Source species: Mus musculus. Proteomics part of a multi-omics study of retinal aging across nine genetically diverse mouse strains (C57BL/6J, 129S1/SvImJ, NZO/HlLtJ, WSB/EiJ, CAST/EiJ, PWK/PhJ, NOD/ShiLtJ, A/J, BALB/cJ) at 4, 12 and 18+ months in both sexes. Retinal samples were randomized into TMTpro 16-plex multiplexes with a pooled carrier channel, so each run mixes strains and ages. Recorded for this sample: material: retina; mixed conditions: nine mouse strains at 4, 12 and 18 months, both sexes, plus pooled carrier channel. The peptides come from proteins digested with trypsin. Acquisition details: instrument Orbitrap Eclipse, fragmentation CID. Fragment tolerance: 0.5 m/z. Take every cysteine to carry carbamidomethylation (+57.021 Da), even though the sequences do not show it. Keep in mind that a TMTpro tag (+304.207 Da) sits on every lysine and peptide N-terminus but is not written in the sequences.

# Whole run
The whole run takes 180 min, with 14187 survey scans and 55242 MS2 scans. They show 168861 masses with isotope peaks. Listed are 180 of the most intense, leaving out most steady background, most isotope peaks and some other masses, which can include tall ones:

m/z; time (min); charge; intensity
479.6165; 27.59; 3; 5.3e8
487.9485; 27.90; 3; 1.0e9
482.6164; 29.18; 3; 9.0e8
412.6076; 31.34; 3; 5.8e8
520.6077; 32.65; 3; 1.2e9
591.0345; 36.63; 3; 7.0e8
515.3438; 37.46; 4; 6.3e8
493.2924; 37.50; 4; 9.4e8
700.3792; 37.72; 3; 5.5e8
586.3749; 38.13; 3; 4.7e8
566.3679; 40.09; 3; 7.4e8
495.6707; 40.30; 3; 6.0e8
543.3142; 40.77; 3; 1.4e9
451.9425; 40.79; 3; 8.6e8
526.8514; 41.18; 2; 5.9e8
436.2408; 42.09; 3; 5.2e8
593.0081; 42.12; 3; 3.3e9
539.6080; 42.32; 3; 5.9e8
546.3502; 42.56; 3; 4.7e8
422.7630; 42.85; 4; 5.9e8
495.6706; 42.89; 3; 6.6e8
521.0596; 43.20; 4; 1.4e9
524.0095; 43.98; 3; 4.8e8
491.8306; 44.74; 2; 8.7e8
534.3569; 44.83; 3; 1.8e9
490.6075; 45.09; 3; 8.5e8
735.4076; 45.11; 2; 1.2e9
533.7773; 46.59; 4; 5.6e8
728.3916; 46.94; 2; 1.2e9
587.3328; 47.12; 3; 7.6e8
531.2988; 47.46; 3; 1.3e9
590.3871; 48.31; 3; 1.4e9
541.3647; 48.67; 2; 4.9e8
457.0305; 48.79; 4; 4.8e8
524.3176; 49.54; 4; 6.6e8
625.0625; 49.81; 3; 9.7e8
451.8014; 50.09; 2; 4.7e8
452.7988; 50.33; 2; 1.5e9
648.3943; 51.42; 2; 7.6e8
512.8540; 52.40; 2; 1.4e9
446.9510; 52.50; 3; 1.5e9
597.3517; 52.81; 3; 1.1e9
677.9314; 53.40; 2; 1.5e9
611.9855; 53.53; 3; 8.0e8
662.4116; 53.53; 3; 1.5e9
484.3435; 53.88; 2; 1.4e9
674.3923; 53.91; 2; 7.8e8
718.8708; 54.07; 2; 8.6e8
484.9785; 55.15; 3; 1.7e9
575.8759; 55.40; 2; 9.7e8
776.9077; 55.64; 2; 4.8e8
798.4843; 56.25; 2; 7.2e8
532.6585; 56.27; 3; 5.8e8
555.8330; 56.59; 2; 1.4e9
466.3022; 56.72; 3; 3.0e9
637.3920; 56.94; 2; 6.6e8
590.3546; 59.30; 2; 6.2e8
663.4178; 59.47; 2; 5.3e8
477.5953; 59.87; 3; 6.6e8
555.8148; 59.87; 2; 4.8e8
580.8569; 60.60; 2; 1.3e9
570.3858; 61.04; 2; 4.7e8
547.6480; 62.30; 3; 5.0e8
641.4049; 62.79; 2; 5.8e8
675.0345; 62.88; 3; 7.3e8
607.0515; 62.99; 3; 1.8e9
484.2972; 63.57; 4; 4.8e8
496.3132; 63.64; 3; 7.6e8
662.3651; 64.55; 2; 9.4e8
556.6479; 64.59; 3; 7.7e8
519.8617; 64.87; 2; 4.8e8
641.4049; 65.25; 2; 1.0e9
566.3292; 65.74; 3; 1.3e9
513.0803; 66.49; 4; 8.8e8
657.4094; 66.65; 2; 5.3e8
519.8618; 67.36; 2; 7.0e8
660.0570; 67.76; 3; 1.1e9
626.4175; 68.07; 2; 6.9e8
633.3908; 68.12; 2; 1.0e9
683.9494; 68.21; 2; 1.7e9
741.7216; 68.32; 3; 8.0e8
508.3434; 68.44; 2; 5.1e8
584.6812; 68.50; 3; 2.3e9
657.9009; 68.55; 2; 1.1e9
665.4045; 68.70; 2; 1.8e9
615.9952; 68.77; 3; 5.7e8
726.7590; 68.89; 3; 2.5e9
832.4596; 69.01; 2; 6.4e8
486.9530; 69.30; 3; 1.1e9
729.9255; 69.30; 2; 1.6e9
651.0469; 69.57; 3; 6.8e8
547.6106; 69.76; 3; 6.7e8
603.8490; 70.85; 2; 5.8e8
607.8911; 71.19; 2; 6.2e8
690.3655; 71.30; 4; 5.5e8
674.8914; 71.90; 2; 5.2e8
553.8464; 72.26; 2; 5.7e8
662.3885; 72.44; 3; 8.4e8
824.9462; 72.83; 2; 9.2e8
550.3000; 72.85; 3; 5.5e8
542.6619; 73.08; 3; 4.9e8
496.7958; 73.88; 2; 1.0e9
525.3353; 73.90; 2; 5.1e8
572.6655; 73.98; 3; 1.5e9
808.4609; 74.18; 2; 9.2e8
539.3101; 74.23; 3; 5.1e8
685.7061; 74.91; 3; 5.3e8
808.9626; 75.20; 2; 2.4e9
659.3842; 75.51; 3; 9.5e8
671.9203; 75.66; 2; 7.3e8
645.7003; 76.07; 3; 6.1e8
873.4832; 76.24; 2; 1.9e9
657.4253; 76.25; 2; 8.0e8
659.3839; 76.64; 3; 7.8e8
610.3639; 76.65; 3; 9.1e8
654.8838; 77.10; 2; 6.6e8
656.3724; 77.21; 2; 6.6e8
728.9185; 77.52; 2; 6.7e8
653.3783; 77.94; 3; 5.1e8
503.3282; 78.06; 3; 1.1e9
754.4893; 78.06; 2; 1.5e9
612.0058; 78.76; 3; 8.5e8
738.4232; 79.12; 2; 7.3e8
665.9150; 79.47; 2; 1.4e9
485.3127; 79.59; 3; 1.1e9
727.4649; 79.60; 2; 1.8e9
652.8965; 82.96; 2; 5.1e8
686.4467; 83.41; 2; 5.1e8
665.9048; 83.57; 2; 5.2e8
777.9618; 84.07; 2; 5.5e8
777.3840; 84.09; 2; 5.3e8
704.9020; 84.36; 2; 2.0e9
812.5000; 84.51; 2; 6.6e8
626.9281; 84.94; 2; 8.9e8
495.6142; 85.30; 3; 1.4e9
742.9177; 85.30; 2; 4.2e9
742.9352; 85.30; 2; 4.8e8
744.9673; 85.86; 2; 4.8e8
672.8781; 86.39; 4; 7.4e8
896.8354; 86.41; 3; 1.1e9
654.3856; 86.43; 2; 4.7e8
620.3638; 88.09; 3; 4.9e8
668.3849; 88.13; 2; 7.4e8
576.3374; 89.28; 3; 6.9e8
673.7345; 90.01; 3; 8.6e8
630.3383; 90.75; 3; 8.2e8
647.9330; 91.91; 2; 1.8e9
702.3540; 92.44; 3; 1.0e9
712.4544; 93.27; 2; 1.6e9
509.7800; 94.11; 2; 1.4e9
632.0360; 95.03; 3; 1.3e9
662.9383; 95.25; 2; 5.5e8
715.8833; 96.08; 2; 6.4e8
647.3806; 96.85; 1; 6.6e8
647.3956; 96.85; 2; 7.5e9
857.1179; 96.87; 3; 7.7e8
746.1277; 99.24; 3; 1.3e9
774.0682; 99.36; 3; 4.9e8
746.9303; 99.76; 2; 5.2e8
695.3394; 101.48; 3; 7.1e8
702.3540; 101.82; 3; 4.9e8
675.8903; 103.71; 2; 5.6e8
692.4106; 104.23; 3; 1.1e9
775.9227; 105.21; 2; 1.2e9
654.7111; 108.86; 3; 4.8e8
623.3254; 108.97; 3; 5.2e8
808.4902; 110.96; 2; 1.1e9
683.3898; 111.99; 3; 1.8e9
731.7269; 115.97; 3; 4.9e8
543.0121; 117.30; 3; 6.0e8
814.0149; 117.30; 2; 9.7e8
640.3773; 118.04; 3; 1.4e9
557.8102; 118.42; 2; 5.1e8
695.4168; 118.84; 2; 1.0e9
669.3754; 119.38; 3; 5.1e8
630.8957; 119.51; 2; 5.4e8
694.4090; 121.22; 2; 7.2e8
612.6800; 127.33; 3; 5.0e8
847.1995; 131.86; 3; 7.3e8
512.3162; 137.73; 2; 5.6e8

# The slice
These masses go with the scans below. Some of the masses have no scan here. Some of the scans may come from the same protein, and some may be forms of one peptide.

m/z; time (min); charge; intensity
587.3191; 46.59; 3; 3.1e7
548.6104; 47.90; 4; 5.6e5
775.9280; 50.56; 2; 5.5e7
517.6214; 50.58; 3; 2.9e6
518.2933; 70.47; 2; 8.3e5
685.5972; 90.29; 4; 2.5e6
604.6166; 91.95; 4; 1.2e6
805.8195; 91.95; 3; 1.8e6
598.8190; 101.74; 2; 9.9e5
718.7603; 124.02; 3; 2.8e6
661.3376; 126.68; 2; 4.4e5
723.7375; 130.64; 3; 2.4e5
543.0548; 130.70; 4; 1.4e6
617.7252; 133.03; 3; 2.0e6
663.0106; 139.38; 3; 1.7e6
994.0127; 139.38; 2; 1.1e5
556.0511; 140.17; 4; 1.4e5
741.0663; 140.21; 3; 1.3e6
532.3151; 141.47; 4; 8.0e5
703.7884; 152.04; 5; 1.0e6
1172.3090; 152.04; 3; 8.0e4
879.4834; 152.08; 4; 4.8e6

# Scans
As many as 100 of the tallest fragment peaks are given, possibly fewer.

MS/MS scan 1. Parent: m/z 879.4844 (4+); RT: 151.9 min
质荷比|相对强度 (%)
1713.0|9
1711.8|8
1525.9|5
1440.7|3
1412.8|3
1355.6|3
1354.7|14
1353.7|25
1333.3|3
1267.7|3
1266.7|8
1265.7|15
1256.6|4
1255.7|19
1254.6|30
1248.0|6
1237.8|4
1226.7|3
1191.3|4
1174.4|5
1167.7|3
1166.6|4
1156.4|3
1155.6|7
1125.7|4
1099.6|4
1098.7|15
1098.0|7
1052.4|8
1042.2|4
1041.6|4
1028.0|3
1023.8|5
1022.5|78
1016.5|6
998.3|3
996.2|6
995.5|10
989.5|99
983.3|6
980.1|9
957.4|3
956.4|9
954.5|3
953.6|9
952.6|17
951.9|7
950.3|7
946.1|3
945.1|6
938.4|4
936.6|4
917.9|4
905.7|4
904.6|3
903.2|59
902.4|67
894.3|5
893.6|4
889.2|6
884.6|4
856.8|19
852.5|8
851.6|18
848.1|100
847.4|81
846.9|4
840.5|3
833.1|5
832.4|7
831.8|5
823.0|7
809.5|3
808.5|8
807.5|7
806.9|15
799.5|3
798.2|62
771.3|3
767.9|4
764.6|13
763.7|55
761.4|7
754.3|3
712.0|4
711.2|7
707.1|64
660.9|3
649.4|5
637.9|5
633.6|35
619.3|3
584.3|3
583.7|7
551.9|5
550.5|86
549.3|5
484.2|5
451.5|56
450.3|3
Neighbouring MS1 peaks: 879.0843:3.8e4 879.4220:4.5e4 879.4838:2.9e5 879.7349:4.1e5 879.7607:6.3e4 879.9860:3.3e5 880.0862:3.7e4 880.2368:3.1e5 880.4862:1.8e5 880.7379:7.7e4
Matched peaks: {"y1 +K": 451.5, "y2 +V": 550.5, "y5 +SDV": 851.6, "y14^2": 902.4, "y16^2 +SV": 995.5, "y17^2 +L": 1052.4, "b5": 808.5, "b9": 1265.7, "b9^2": 633.6, "b10 +F": 1412.8, "b10^2": 707.1, "b11 +L": 1525.9, "b11^2": 763.7, "b12^2 +S": 806.9, "b13 +V": 1711.8, "b13^2": 856.8, "b6-18": 904.6, "b13-18^2": 847.4, "b5 iso1": 809.5, "y5 iso1": 852.5, "b9 iso1": 1266.7, "b13 iso1": 1713.0}
Peptide: GLYGINEDVFLSVPCILGQNGISDVVK
Assignment confidence: 99%
From: L-lactate dehydrogenase A chain (Ldha, P06151)

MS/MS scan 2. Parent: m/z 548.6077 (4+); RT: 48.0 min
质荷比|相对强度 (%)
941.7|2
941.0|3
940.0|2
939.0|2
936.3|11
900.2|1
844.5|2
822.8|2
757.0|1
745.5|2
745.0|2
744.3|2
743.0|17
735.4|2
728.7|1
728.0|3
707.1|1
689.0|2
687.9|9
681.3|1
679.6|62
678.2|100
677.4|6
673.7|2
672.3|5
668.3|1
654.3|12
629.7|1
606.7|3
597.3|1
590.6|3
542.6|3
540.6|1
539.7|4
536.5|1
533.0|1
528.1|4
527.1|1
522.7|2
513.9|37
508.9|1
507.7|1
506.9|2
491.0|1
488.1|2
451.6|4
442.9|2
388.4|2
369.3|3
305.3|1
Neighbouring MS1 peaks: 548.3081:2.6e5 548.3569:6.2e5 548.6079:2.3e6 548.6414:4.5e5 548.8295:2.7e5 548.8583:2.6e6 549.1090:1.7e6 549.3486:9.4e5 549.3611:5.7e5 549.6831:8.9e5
Matched peaks: {"y5^2": 590.6, "y6^2 +Q": 654.3, "y7^2 +F": 728.0, "b1^2 +K": 369.3, "b3^2 +FQ": 506.9, "b4^2 +A": 542.6, "b5^2 +Q": 606.7}
Peptide: KFQAQKPK
Assignment confidence: 90%
From: Leydig cell tumor 10 kDa protein homolog (D8Ertd738e, Q8R1F0)

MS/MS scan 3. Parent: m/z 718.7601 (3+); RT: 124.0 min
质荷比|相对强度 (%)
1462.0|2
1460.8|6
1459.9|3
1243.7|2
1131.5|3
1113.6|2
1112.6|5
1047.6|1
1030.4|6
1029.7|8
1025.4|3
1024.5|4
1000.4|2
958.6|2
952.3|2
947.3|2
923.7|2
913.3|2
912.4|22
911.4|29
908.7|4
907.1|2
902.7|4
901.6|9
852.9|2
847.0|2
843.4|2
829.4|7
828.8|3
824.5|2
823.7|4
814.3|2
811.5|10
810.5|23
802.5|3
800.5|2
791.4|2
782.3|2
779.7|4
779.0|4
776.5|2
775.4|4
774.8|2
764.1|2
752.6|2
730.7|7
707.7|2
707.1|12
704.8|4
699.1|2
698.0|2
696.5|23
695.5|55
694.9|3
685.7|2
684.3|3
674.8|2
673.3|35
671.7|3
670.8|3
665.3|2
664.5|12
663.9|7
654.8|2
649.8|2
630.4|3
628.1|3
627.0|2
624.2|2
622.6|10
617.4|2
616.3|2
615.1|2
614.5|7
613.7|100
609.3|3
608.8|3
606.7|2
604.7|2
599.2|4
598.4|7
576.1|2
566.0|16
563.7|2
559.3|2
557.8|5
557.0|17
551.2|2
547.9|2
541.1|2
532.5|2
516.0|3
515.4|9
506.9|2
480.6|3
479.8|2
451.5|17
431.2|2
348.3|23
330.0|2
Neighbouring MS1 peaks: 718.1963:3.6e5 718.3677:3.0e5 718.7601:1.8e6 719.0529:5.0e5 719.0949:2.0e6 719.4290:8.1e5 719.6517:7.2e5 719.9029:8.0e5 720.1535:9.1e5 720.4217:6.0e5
Matched peaks: {"y2 +FK": 598.4, "y3 +P": 695.5, "y3^2": 348.3, "y4 +D": 810.5, "y5 +T": 911.4, "y6 +I": 1024.5, "b3 +ILV": 630.4, "b5 +GD": 802.5, "b6 +V": 901.6, "b7 +G": 958.6, "b7^2": 479.8, "b8 +A": 1029.7, "b8^2": 515.4, "b9^2 +T": 566.0, "b10^2 +I": 622.6, "b11^2 +T": 673.3, "b12 +D": 1459.9, "b13^2 +P": 779.0, "b9-18^2": 557.0, "b10-18^2": 613.7, "b11-18^2": 663.9, "b6^2 or y1": 451.5, "y3 iso1": 696.5, "y4 iso1": 811.5, "b6 iso1": 902.7, "y6 iso1": 1025.4}
Peptide: ILVGDVGATITDPFK
Assignment confidence: 99%
From: Destrin (Dstn, Q9R0P5)

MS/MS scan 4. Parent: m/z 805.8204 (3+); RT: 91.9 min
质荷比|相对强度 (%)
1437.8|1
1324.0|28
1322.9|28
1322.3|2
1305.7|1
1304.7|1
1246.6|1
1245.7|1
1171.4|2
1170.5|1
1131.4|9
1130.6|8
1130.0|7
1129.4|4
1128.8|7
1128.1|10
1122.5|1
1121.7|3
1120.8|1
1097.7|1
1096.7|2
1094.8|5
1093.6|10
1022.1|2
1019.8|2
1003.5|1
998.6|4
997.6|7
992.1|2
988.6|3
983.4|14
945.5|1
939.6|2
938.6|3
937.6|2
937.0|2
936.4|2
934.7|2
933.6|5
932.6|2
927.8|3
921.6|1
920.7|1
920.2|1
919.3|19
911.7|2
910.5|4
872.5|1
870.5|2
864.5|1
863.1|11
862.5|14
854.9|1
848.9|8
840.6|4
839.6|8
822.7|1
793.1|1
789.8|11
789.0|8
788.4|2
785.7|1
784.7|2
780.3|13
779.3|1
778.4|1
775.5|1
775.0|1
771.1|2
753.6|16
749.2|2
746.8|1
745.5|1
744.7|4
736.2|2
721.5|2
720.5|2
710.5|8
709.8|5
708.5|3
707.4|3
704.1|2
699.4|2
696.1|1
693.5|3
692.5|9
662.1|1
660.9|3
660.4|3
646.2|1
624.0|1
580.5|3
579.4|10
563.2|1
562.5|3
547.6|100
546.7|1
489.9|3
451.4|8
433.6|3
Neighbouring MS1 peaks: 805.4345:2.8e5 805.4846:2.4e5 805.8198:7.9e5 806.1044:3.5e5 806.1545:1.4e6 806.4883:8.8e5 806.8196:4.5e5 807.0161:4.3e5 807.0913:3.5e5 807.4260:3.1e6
Matched peaks: {"y1 +K": 451.4, "y2 +Q": 579.4, "y3 +L": 692.5, "y4 +F": 839.6, "y6 +SA": 997.6, "y7 +V": 1096.7, "y9 +PE": 1322.9, "y12^2 +KID": 992.1, "b3^2 +QKI": 489.9, "b4 +D": 1093.6, "b4^2": 547.6, "b6^2 +PE": 660.4, "b8^2 +VS": 753.6, "b9^2 +A": 789.0, "b10^2 +F": 862.5, "b11^2 +L": 919.3, "y2-17": 562.5, "b9-18^2": 780.3, "b12^2 or y12-18^2": 983.4, "y2 iso1": 580.5, "y3 iso1": 693.5, "y4 iso1": 840.6, "y6 iso1": 998.6, "b4 iso1": 1094.8, "y7 iso1": 1097.7, "y9 iso1": 1324.0}
Peptide: QKIDPEVSAFLQK
Assignment confidence: 99%
From: Phosphomannomutase 1 (Pmm1, O35621)

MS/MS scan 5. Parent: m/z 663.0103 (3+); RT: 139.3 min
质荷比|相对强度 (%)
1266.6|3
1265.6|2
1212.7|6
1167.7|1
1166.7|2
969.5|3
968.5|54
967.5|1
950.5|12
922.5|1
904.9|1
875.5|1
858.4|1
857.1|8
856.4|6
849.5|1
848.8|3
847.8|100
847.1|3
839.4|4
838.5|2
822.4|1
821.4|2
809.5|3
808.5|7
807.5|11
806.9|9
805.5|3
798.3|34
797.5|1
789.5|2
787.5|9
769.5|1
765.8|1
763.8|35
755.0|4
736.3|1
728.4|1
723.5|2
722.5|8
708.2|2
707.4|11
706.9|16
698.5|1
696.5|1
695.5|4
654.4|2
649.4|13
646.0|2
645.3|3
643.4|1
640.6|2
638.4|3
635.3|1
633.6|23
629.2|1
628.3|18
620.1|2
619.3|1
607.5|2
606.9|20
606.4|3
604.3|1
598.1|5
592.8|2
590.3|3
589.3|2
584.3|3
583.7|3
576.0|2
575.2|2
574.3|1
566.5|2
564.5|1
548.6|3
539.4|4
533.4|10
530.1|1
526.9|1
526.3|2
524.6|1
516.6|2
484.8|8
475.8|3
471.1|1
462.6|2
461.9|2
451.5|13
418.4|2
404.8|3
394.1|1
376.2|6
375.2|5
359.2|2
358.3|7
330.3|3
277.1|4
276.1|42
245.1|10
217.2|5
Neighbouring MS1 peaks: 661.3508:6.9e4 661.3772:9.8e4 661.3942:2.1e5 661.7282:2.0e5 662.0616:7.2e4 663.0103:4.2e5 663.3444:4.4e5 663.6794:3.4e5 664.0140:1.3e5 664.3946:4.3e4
Relative to scan 1, this peptide measures about 1527.90 Da lighter. Recurring here: that scan's b9, b9^2, b10^2, b11^2 and b12^2.
Matched peaks: {"y2 +PC": 276.1, "y3 +V": 375.2, "y5 +LS": 575.2, "y6 +F": 722.5, "b3 +GLY": 638.4, "b4 +G": 695.5, "b7^2 +INE": 526.3, "b8 +D": 1166.7, "b9 +V": 1265.6, "b9^2": 633.6, "b10^2 +F": 706.9, "b11^2 +L": 763.8, "b12^2 +S": 806.9, "b12-18^2": 798.3, "b13-18^2": 847.8, "b4 iso1": 696.5, "y6 iso1": 723.5, "b8 iso1": 1167.7}
Peptide: GLYGINEDVFLSVPC
Assignment confidence: 90%
From: L-lactate dehydrogenase A chain (Ldha, P06151)

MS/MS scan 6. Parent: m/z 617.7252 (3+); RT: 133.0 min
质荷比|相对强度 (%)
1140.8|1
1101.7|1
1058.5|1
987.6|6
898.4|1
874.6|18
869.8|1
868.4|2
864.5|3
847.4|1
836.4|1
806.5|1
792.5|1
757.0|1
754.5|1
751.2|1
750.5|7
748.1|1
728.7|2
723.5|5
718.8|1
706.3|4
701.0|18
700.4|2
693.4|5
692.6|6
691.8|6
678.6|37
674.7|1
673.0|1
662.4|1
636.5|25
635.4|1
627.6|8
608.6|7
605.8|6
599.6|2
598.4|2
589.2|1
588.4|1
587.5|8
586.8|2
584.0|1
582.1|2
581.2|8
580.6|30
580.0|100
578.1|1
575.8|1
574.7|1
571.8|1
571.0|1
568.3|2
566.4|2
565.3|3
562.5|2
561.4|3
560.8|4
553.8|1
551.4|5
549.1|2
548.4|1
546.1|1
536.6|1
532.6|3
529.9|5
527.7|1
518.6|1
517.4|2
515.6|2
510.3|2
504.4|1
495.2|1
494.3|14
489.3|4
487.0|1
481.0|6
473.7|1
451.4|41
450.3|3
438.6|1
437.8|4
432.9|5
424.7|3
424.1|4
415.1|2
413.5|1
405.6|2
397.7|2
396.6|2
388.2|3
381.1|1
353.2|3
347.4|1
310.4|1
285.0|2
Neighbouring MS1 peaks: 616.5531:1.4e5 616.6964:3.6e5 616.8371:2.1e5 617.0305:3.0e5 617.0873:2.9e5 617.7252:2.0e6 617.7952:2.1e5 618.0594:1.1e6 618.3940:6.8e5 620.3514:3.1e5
Matched peaks: {"y1 +K": 451.4, "y4 +GLE": 750.5, "y5 +N": 864.5, "y5^2": 432.9, "y6^2 +L": 489.3, "y8^2 +PV": 587.5, "b2 +FL": 565.3, "b3 +I": 678.6, "b5 +PV": 874.6, "b6 +L": 987.6, "b6^2": 494.3, "b7^2 +N": 551.4, "b8^2 +G": 580.0, "b9^2 +L": 636.5}
Peptide: FLIPVLNGLEK
Assignment confidence: 99%
From: Symplekin (Sympk, Q80X82)

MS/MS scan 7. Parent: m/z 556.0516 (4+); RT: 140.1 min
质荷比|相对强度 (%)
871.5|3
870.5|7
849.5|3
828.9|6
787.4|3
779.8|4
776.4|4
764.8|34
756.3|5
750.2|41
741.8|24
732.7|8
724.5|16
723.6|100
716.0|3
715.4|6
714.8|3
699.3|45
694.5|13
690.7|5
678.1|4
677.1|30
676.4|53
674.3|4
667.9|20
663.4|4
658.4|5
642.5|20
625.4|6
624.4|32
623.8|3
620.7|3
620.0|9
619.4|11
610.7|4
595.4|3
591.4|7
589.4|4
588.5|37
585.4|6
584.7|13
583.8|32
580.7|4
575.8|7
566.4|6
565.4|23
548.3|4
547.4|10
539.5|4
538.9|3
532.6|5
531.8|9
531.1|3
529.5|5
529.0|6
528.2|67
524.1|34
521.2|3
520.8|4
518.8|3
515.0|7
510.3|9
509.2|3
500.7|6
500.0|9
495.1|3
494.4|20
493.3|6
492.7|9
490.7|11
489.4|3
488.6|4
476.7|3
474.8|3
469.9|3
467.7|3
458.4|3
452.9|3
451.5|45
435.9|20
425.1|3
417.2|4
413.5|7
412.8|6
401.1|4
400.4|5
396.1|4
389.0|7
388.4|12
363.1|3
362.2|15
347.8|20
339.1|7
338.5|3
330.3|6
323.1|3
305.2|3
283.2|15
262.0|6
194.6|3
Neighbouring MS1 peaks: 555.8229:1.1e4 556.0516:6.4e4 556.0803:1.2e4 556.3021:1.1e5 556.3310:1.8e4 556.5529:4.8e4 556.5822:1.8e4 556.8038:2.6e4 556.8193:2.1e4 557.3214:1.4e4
Matched peaks: {"y1 +K": 451.5, "y2 +N": 565.4, "y2^2": 283.2, "y3 +E": 694.5, "y3^2": 347.8, "y7^2": 583.8, "y8^2 +A": 619.4, "y9^2 +N": 676.4, "y10^2 +F": 750.2, "b1 +G": 362.2, "b3 +FD": 624.4, "b4 +V": 723.6, "b5 +F": 870.5, "b5^2": 435.9, "b7^2 +NA": 528.2, "b9^2 +LD": 642.5, "b10^2 +L": 699.3, "b11^2 +M": 764.8, "y2-18": 547.4, "b1 iso1": 363.1, "y2-18 iso1": 548.3, "y2 iso1": 566.4, "b3 iso1": 625.4, "b4 iso1": 724.5, "b5 iso1": 871.5}
Peptide: GFDVFNALDLMENK
Assignment confidence: 99%
From: Glycylpeptide N-tetradecanoyltransferase 1 (Nmt1, O70310) (or a close relative)

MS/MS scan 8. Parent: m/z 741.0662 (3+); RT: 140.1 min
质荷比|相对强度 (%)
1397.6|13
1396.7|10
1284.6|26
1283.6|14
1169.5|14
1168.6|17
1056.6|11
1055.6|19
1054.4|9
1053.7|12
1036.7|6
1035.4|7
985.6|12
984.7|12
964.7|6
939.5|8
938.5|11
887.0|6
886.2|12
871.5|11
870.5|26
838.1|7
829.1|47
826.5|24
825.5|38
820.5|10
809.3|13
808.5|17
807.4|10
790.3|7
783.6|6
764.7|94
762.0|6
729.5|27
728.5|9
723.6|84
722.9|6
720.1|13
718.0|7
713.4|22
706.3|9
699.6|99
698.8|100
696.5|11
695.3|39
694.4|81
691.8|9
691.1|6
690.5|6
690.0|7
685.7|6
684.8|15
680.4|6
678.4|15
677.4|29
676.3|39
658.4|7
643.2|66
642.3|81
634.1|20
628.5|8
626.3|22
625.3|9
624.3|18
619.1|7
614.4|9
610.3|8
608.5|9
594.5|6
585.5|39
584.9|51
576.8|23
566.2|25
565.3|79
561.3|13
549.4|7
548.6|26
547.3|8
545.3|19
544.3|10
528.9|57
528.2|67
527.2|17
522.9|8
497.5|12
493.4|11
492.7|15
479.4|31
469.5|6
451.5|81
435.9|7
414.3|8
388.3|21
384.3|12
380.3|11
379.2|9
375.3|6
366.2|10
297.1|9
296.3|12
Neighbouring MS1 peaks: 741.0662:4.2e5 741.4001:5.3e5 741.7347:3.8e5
The same neutral mass as scan 7, at another charge and at about the same time. Shared peaks include that scan's b7^2, b9^2, b10^2, b11^2, y1, y2, y3 and y9^2.
Matched peaks: {"y1 +K": 451.5, "y2 +N": 565.3, "y3 +E": 694.4, "y4 +M": 825.5, "y5 +L": 938.5, "y6 +D": 1053.7, "y9^2 +NAL": 676.3, "b3 +GFD": 624.3, "b4 +V": 723.6, "b5 +F": 870.5, "b6 +N": 984.7, "b7 +A": 1055.6, "b7^2": 528.2, "b8 +L": 1168.6, "b8^2": 584.9, "b9 +D": 1283.6, "b9^2": 642.3, "b10 +L": 1396.7, "b10^2": 698.8, "b11^2 +M": 764.7, "b12^2 +E": 829.1, "b13^2 +N": 886.2, "y2-18": 547.3, "y4-18": 807.4, "y4-17": 808.5, "b10-18^2": 690.0, "y2 iso1": 566.2, "b3 iso1": 625.3, "y3 iso1": 695.3, "y4 iso1": 826.5, "b5 iso1": 871.5, "y5 iso1": 939.5, "b7 iso1": 1056.6, "b8 iso1": 1169.5}
Peptide: GFDVFNALDLMENK
Assignment confidence: 99%
From: Glycylpeptide N-tetradecanoyltransferase 1 (Nmt1, O70310) (or a close relative)

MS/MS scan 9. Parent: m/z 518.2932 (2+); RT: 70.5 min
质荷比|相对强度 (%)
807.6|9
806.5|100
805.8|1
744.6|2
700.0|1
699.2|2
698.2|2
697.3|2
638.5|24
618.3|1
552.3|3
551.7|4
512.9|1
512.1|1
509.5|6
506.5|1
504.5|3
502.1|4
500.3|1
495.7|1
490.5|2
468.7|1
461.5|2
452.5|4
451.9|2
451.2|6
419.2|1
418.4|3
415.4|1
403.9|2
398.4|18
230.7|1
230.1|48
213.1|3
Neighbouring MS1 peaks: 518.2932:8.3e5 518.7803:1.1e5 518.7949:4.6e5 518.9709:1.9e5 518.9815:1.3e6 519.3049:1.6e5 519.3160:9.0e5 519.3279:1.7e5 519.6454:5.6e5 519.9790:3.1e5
Matched peaks: {"y2 +PN": 230.1, "y4 +PA": 398.4, "b1 +I": 418.4, "b3 +GY": 638.5, "b5 +PA": 806.5, "y2-17": 213.1, "precursor-18^2": 509.5, "b1 iso1": 419.2, "b5 iso1": 807.6}
Peptide: IGYPAPN
Assignment confidence: 85%
From: Peroxiredoxin-1 (Prdx1, P35700)

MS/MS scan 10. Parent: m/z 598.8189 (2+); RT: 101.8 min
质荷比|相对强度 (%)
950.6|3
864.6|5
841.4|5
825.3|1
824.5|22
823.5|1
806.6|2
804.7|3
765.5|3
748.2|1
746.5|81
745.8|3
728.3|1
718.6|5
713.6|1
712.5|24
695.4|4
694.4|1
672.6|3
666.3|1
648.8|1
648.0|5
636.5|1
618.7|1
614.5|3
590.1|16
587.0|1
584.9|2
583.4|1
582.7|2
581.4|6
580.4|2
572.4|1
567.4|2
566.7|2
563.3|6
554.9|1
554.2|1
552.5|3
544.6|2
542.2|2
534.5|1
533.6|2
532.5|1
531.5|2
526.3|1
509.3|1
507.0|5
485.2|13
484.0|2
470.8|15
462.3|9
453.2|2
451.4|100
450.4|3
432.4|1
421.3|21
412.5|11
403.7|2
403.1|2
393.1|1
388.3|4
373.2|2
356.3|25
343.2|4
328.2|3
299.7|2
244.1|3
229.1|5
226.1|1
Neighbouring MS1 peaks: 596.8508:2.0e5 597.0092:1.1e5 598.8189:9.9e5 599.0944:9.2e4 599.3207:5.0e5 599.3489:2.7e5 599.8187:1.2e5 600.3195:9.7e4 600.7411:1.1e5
Matched peaks: none made
Peptide: no peptide assigned

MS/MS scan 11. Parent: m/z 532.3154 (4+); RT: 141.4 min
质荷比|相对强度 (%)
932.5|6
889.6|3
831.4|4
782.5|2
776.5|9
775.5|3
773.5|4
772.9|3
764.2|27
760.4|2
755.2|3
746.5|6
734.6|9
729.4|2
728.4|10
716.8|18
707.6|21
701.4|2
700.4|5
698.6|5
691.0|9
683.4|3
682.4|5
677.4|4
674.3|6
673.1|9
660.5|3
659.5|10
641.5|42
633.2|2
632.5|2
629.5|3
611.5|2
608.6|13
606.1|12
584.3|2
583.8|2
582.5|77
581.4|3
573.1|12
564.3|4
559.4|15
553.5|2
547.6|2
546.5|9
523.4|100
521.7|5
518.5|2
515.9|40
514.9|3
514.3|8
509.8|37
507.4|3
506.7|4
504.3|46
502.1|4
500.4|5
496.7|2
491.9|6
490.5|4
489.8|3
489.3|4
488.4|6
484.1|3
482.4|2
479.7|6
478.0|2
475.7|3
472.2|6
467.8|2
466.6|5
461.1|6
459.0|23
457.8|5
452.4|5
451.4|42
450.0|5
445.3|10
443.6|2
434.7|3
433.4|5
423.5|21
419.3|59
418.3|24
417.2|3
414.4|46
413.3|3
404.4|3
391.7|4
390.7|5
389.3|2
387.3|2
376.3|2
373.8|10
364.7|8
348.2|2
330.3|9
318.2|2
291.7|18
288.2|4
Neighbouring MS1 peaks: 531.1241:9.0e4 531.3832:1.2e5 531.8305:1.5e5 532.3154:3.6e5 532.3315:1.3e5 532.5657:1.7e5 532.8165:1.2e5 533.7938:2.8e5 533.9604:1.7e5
Matched peaks: {"y1 +K": 451.4, "y2 +M": 582.5, "y2^2": 291.7, "y8^2": 606.1, "y9^2 +A": 641.5, "y10^2 +V": 691.0, "y11^2 +S": 734.6, "b1 +A": 376.3, "b3 +IG": 546.5, "b4 +L": 659.5, "b5 +S": 746.5, "b6^2 +V": 423.5, "b7^2 +A": 459.0, "b9^2 +DL": 573.1, "b10^2 +A": 608.6, "b11^2 +E": 673.1, "b12^2 +S": 716.8, "b5-18": 728.4, "b12-18^2": 707.6, "b13-18^2": 764.2, "y1 iso1": 452.4, "b3 iso1": 547.6, "b4 iso1": 660.5, "b5-18 iso1": 729.4}
Peptide: AIGLSVADLAESIMK
Assignment confidence: 99%
From: L-lactate dehydrogenase A chain (Ldha, P06151)

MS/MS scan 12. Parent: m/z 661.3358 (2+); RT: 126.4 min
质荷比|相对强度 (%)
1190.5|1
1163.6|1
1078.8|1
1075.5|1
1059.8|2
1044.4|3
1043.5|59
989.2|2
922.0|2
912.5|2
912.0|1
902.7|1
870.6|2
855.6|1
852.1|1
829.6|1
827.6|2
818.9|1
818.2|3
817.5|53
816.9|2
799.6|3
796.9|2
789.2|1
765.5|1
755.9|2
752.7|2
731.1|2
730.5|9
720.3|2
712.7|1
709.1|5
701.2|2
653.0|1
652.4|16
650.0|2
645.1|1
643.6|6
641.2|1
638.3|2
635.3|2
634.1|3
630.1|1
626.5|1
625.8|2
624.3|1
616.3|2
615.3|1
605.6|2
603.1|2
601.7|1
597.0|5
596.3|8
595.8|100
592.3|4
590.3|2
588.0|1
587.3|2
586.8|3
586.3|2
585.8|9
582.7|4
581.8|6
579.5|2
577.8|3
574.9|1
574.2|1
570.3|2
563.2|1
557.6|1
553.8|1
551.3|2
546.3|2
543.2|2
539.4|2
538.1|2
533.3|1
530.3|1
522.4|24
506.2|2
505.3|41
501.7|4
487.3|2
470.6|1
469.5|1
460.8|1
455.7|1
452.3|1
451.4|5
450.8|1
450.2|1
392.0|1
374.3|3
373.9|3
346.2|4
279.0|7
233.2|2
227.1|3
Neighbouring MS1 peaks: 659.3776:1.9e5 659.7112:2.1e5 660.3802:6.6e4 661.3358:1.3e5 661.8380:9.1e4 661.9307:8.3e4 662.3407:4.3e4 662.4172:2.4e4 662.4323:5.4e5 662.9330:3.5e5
Matched peaks: {"y2 +FL": 279.0, "y4 +PE": 505.3, "y5 +S": 592.3, "y7 +DY": 870.6, "b3 +FDY": 730.5, "b4 +S": 817.5, "b6 +PE": 1043.5, "precursor-18^2": 652.4, "y4 iso1": 506.2, "b6 iso1": 1044.4}
Peptide: FDYSPEFL
Assignment confidence: 99%
From: Glycylpeptide N-tetradecanoyltransferase 1 (Nmt1, O70310) (or a close relative)

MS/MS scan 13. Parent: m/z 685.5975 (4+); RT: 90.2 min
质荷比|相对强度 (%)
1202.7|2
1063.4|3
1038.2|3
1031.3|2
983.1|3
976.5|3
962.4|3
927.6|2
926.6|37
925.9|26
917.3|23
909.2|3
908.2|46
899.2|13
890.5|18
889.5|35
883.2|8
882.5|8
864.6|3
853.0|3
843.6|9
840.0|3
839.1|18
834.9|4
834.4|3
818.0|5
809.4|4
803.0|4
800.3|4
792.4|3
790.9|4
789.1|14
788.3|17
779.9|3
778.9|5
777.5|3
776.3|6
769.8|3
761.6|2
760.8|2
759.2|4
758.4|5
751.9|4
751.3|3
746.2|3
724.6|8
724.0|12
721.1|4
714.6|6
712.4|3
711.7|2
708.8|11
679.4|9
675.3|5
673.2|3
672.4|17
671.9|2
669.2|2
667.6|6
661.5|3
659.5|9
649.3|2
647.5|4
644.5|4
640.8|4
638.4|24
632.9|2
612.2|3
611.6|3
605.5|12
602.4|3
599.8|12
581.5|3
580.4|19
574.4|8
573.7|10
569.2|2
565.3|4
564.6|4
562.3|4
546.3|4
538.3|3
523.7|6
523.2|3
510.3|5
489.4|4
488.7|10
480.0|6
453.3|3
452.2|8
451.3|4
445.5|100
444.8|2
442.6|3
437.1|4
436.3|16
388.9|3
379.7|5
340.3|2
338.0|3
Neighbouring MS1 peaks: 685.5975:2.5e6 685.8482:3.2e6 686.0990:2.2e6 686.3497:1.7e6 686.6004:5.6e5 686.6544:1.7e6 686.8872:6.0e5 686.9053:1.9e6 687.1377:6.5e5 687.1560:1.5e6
Matched peaks: {"y3 +NYR": 452.2, "y4 +Q": 580.4, "y5 +V": 679.4, "y6 +L": 792.4, "y10": 1202.7, "y11^2 +D": 659.5, "y12^2 +E": 724.0, "y13^2 +E": 788.3, "y14^2 +T": 839.1, "b2 +LQ": 546.3, "b3 +E": 675.3, "b6 +TLS": 976.5, "y7^2 or b5^2": 445.5, "y7 or b5": 889.5, "y16^2 or b14^2": 925.9, "y3 iso1": 453.3, "y4 iso1": 581.5}
Peptide: LQETLSSTEEDPSEPLVQNYR
Assignment confidence: 99%
From: Carbonic anhydrase 14 (Ca14, Q9WVT6)

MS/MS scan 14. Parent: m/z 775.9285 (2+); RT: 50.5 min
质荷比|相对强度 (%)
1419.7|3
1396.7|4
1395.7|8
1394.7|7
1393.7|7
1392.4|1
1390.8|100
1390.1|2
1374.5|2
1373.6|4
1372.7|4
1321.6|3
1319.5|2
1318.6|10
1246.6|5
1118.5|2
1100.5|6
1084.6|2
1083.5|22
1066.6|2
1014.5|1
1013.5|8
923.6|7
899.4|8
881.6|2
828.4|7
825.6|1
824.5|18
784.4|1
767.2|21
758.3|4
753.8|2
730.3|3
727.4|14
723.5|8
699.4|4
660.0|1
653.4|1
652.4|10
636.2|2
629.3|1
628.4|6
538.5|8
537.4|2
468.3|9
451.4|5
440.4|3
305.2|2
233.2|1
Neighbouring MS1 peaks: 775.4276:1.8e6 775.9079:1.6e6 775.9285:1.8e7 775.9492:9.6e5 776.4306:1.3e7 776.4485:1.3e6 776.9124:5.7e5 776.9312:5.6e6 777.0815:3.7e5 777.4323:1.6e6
Matched peaks: {"y1 +K": 451.4, "y2 +S": 538.5, "y3 +N": 652.4, "y4 +A": 723.5, "y5 +T": 824.5, "y6 +V": 923.6, "b1 +Y": 468.3, "b2 +C": 628.4, "b3 +V": 727.4, "b4 +T": 828.4, "b5 +A": 899.4, "b6 +N": 1013.5, "b7 +S": 1100.5, "y7-17": 1066.6, "a1": 440.4, "a3": 699.4, "y7 or b7-17": 1083.5, "precursor-18^2": 767.2, "b2 iso1": 629.3, "y3 iso1": 653.4, "y5 iso1": 825.6, "b6 iso1": 1014.5}
Peptide: YCVTANSK
Assignment confidence: 99%
From: L-lactate dehydrogenase A chain (Ldha, P06151)

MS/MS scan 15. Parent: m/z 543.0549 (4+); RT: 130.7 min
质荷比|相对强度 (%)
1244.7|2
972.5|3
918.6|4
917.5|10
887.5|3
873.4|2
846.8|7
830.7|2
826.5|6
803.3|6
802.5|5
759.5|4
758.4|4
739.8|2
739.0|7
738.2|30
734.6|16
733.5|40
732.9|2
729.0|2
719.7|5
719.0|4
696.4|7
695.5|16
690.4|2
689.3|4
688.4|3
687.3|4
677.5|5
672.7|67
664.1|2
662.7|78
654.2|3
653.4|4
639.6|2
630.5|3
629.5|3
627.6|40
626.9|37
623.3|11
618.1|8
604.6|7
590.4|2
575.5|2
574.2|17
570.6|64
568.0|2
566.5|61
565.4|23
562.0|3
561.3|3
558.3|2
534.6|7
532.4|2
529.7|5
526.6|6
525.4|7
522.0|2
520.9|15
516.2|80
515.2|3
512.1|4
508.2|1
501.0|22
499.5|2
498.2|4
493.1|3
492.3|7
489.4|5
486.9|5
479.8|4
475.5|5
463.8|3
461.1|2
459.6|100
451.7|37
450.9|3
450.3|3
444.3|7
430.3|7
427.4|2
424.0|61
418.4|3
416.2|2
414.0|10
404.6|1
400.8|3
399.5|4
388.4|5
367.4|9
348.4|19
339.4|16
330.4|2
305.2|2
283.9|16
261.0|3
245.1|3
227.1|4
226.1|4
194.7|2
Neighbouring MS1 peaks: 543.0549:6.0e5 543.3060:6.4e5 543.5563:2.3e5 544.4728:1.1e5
Matched peaks: {"y1 +K": 451.7, "y2 +D": 566.5, "y2^2": 283.9, "y3 +E": 695.5, "y3^2": 348.4, "y4 +M": 826.5, "y4^2": 414.0, "y6^2 +DV": 520.9, "y7^2 +V": 570.6, "y8^2 +L": 626.9, "y9^2 +A": 662.7, "y10^2 +L": 719.0, "b1 +L": 418.4, "b2 +A": 489.4, "b3 +D": 604.6, "b4 +E": 733.5, "b4^2": 367.4, "b5 +L": 846.8, "b5^2": 424.0, "b6 +A": 917.5, "b6^2": 459.6, "b7^2 +L": 516.2, "b8^2 +V": 565.4, "b9^2 +D": 623.3, "b10^2 +V": 672.7, "b11^2 +M": 738.2, "y3-18": 677.5, "y8-18^2": 618.1, "y3 iso1": 696.4, "b4 iso1": 734.6, "b6 iso1": 918.6}
Peptide: LADELALVDVMEDK
Assignment confidence: 99%
From: L-lactate dehydrogenase A chain (Ldha, P06151)

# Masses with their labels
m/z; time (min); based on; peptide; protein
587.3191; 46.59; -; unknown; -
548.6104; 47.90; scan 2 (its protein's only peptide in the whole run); KFQAQKPK; D8Ertd738e (rests on one peptide)
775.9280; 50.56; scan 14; YCVTANSK; Ldha
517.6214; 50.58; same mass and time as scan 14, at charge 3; YCVTANSK; Ldha
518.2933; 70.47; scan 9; IGYPAPN; Prdx1
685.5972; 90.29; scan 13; LQETLSSTEEDPSEPLVQNYR; Ca14
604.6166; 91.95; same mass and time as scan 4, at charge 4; QKIDPEVSAFLQK; Pmm1
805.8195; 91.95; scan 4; QKIDPEVSAFLQK; Pmm1
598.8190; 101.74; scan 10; unknown; -
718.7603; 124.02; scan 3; ILVGDVGATITDPFK; Dstn
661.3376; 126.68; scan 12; FDYSPEFL; Nmt1 (or a close relative)
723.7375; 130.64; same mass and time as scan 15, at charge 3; LADELALVDVMEDK; Ldha
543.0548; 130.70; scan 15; LADELALVDVMEDK; Ldha
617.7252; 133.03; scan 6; FLIPVLNGLEK; Sympk
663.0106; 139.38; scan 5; GLYGINEDVFLSVPC; Ldha
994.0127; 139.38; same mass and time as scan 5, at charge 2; GLYGINEDVFLSVPC; Ldha
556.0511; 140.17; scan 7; GFDVFNALDLMENK; Nmt1 (or a close relative)
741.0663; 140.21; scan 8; GFDVFNALDLMENK; Nmt1 (or a close relative)
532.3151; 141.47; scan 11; AIGLSVADLAESIMK; Ldha
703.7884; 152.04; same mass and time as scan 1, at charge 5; GLYGINEDVFLSVPCILGQNGISDVVK; Ldha
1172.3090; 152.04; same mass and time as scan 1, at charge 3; GLYGINEDVFLSVPCILGQNGISDVVK; Ldha
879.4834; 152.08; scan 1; GLYGINEDVFLSVPCILGQNGISDVVK; Ldha

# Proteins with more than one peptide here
- Scans 1, 5, 11, 14 and 15: 5 peptides of L-lactate dehydrogenase A chain (Ldha, P06151). These scans cover residues 44-57, 83-90, 251-265 and 279-305 of its 332 residues.
- Scans 7, 8 and 12: 2 peptides of Glycylpeptide N-tetradecanoyltransferase 1 (Nmt1, O70310). These scans cover residues 190-197 and 446-459 of its 496 residues. Each could also come from a close relative.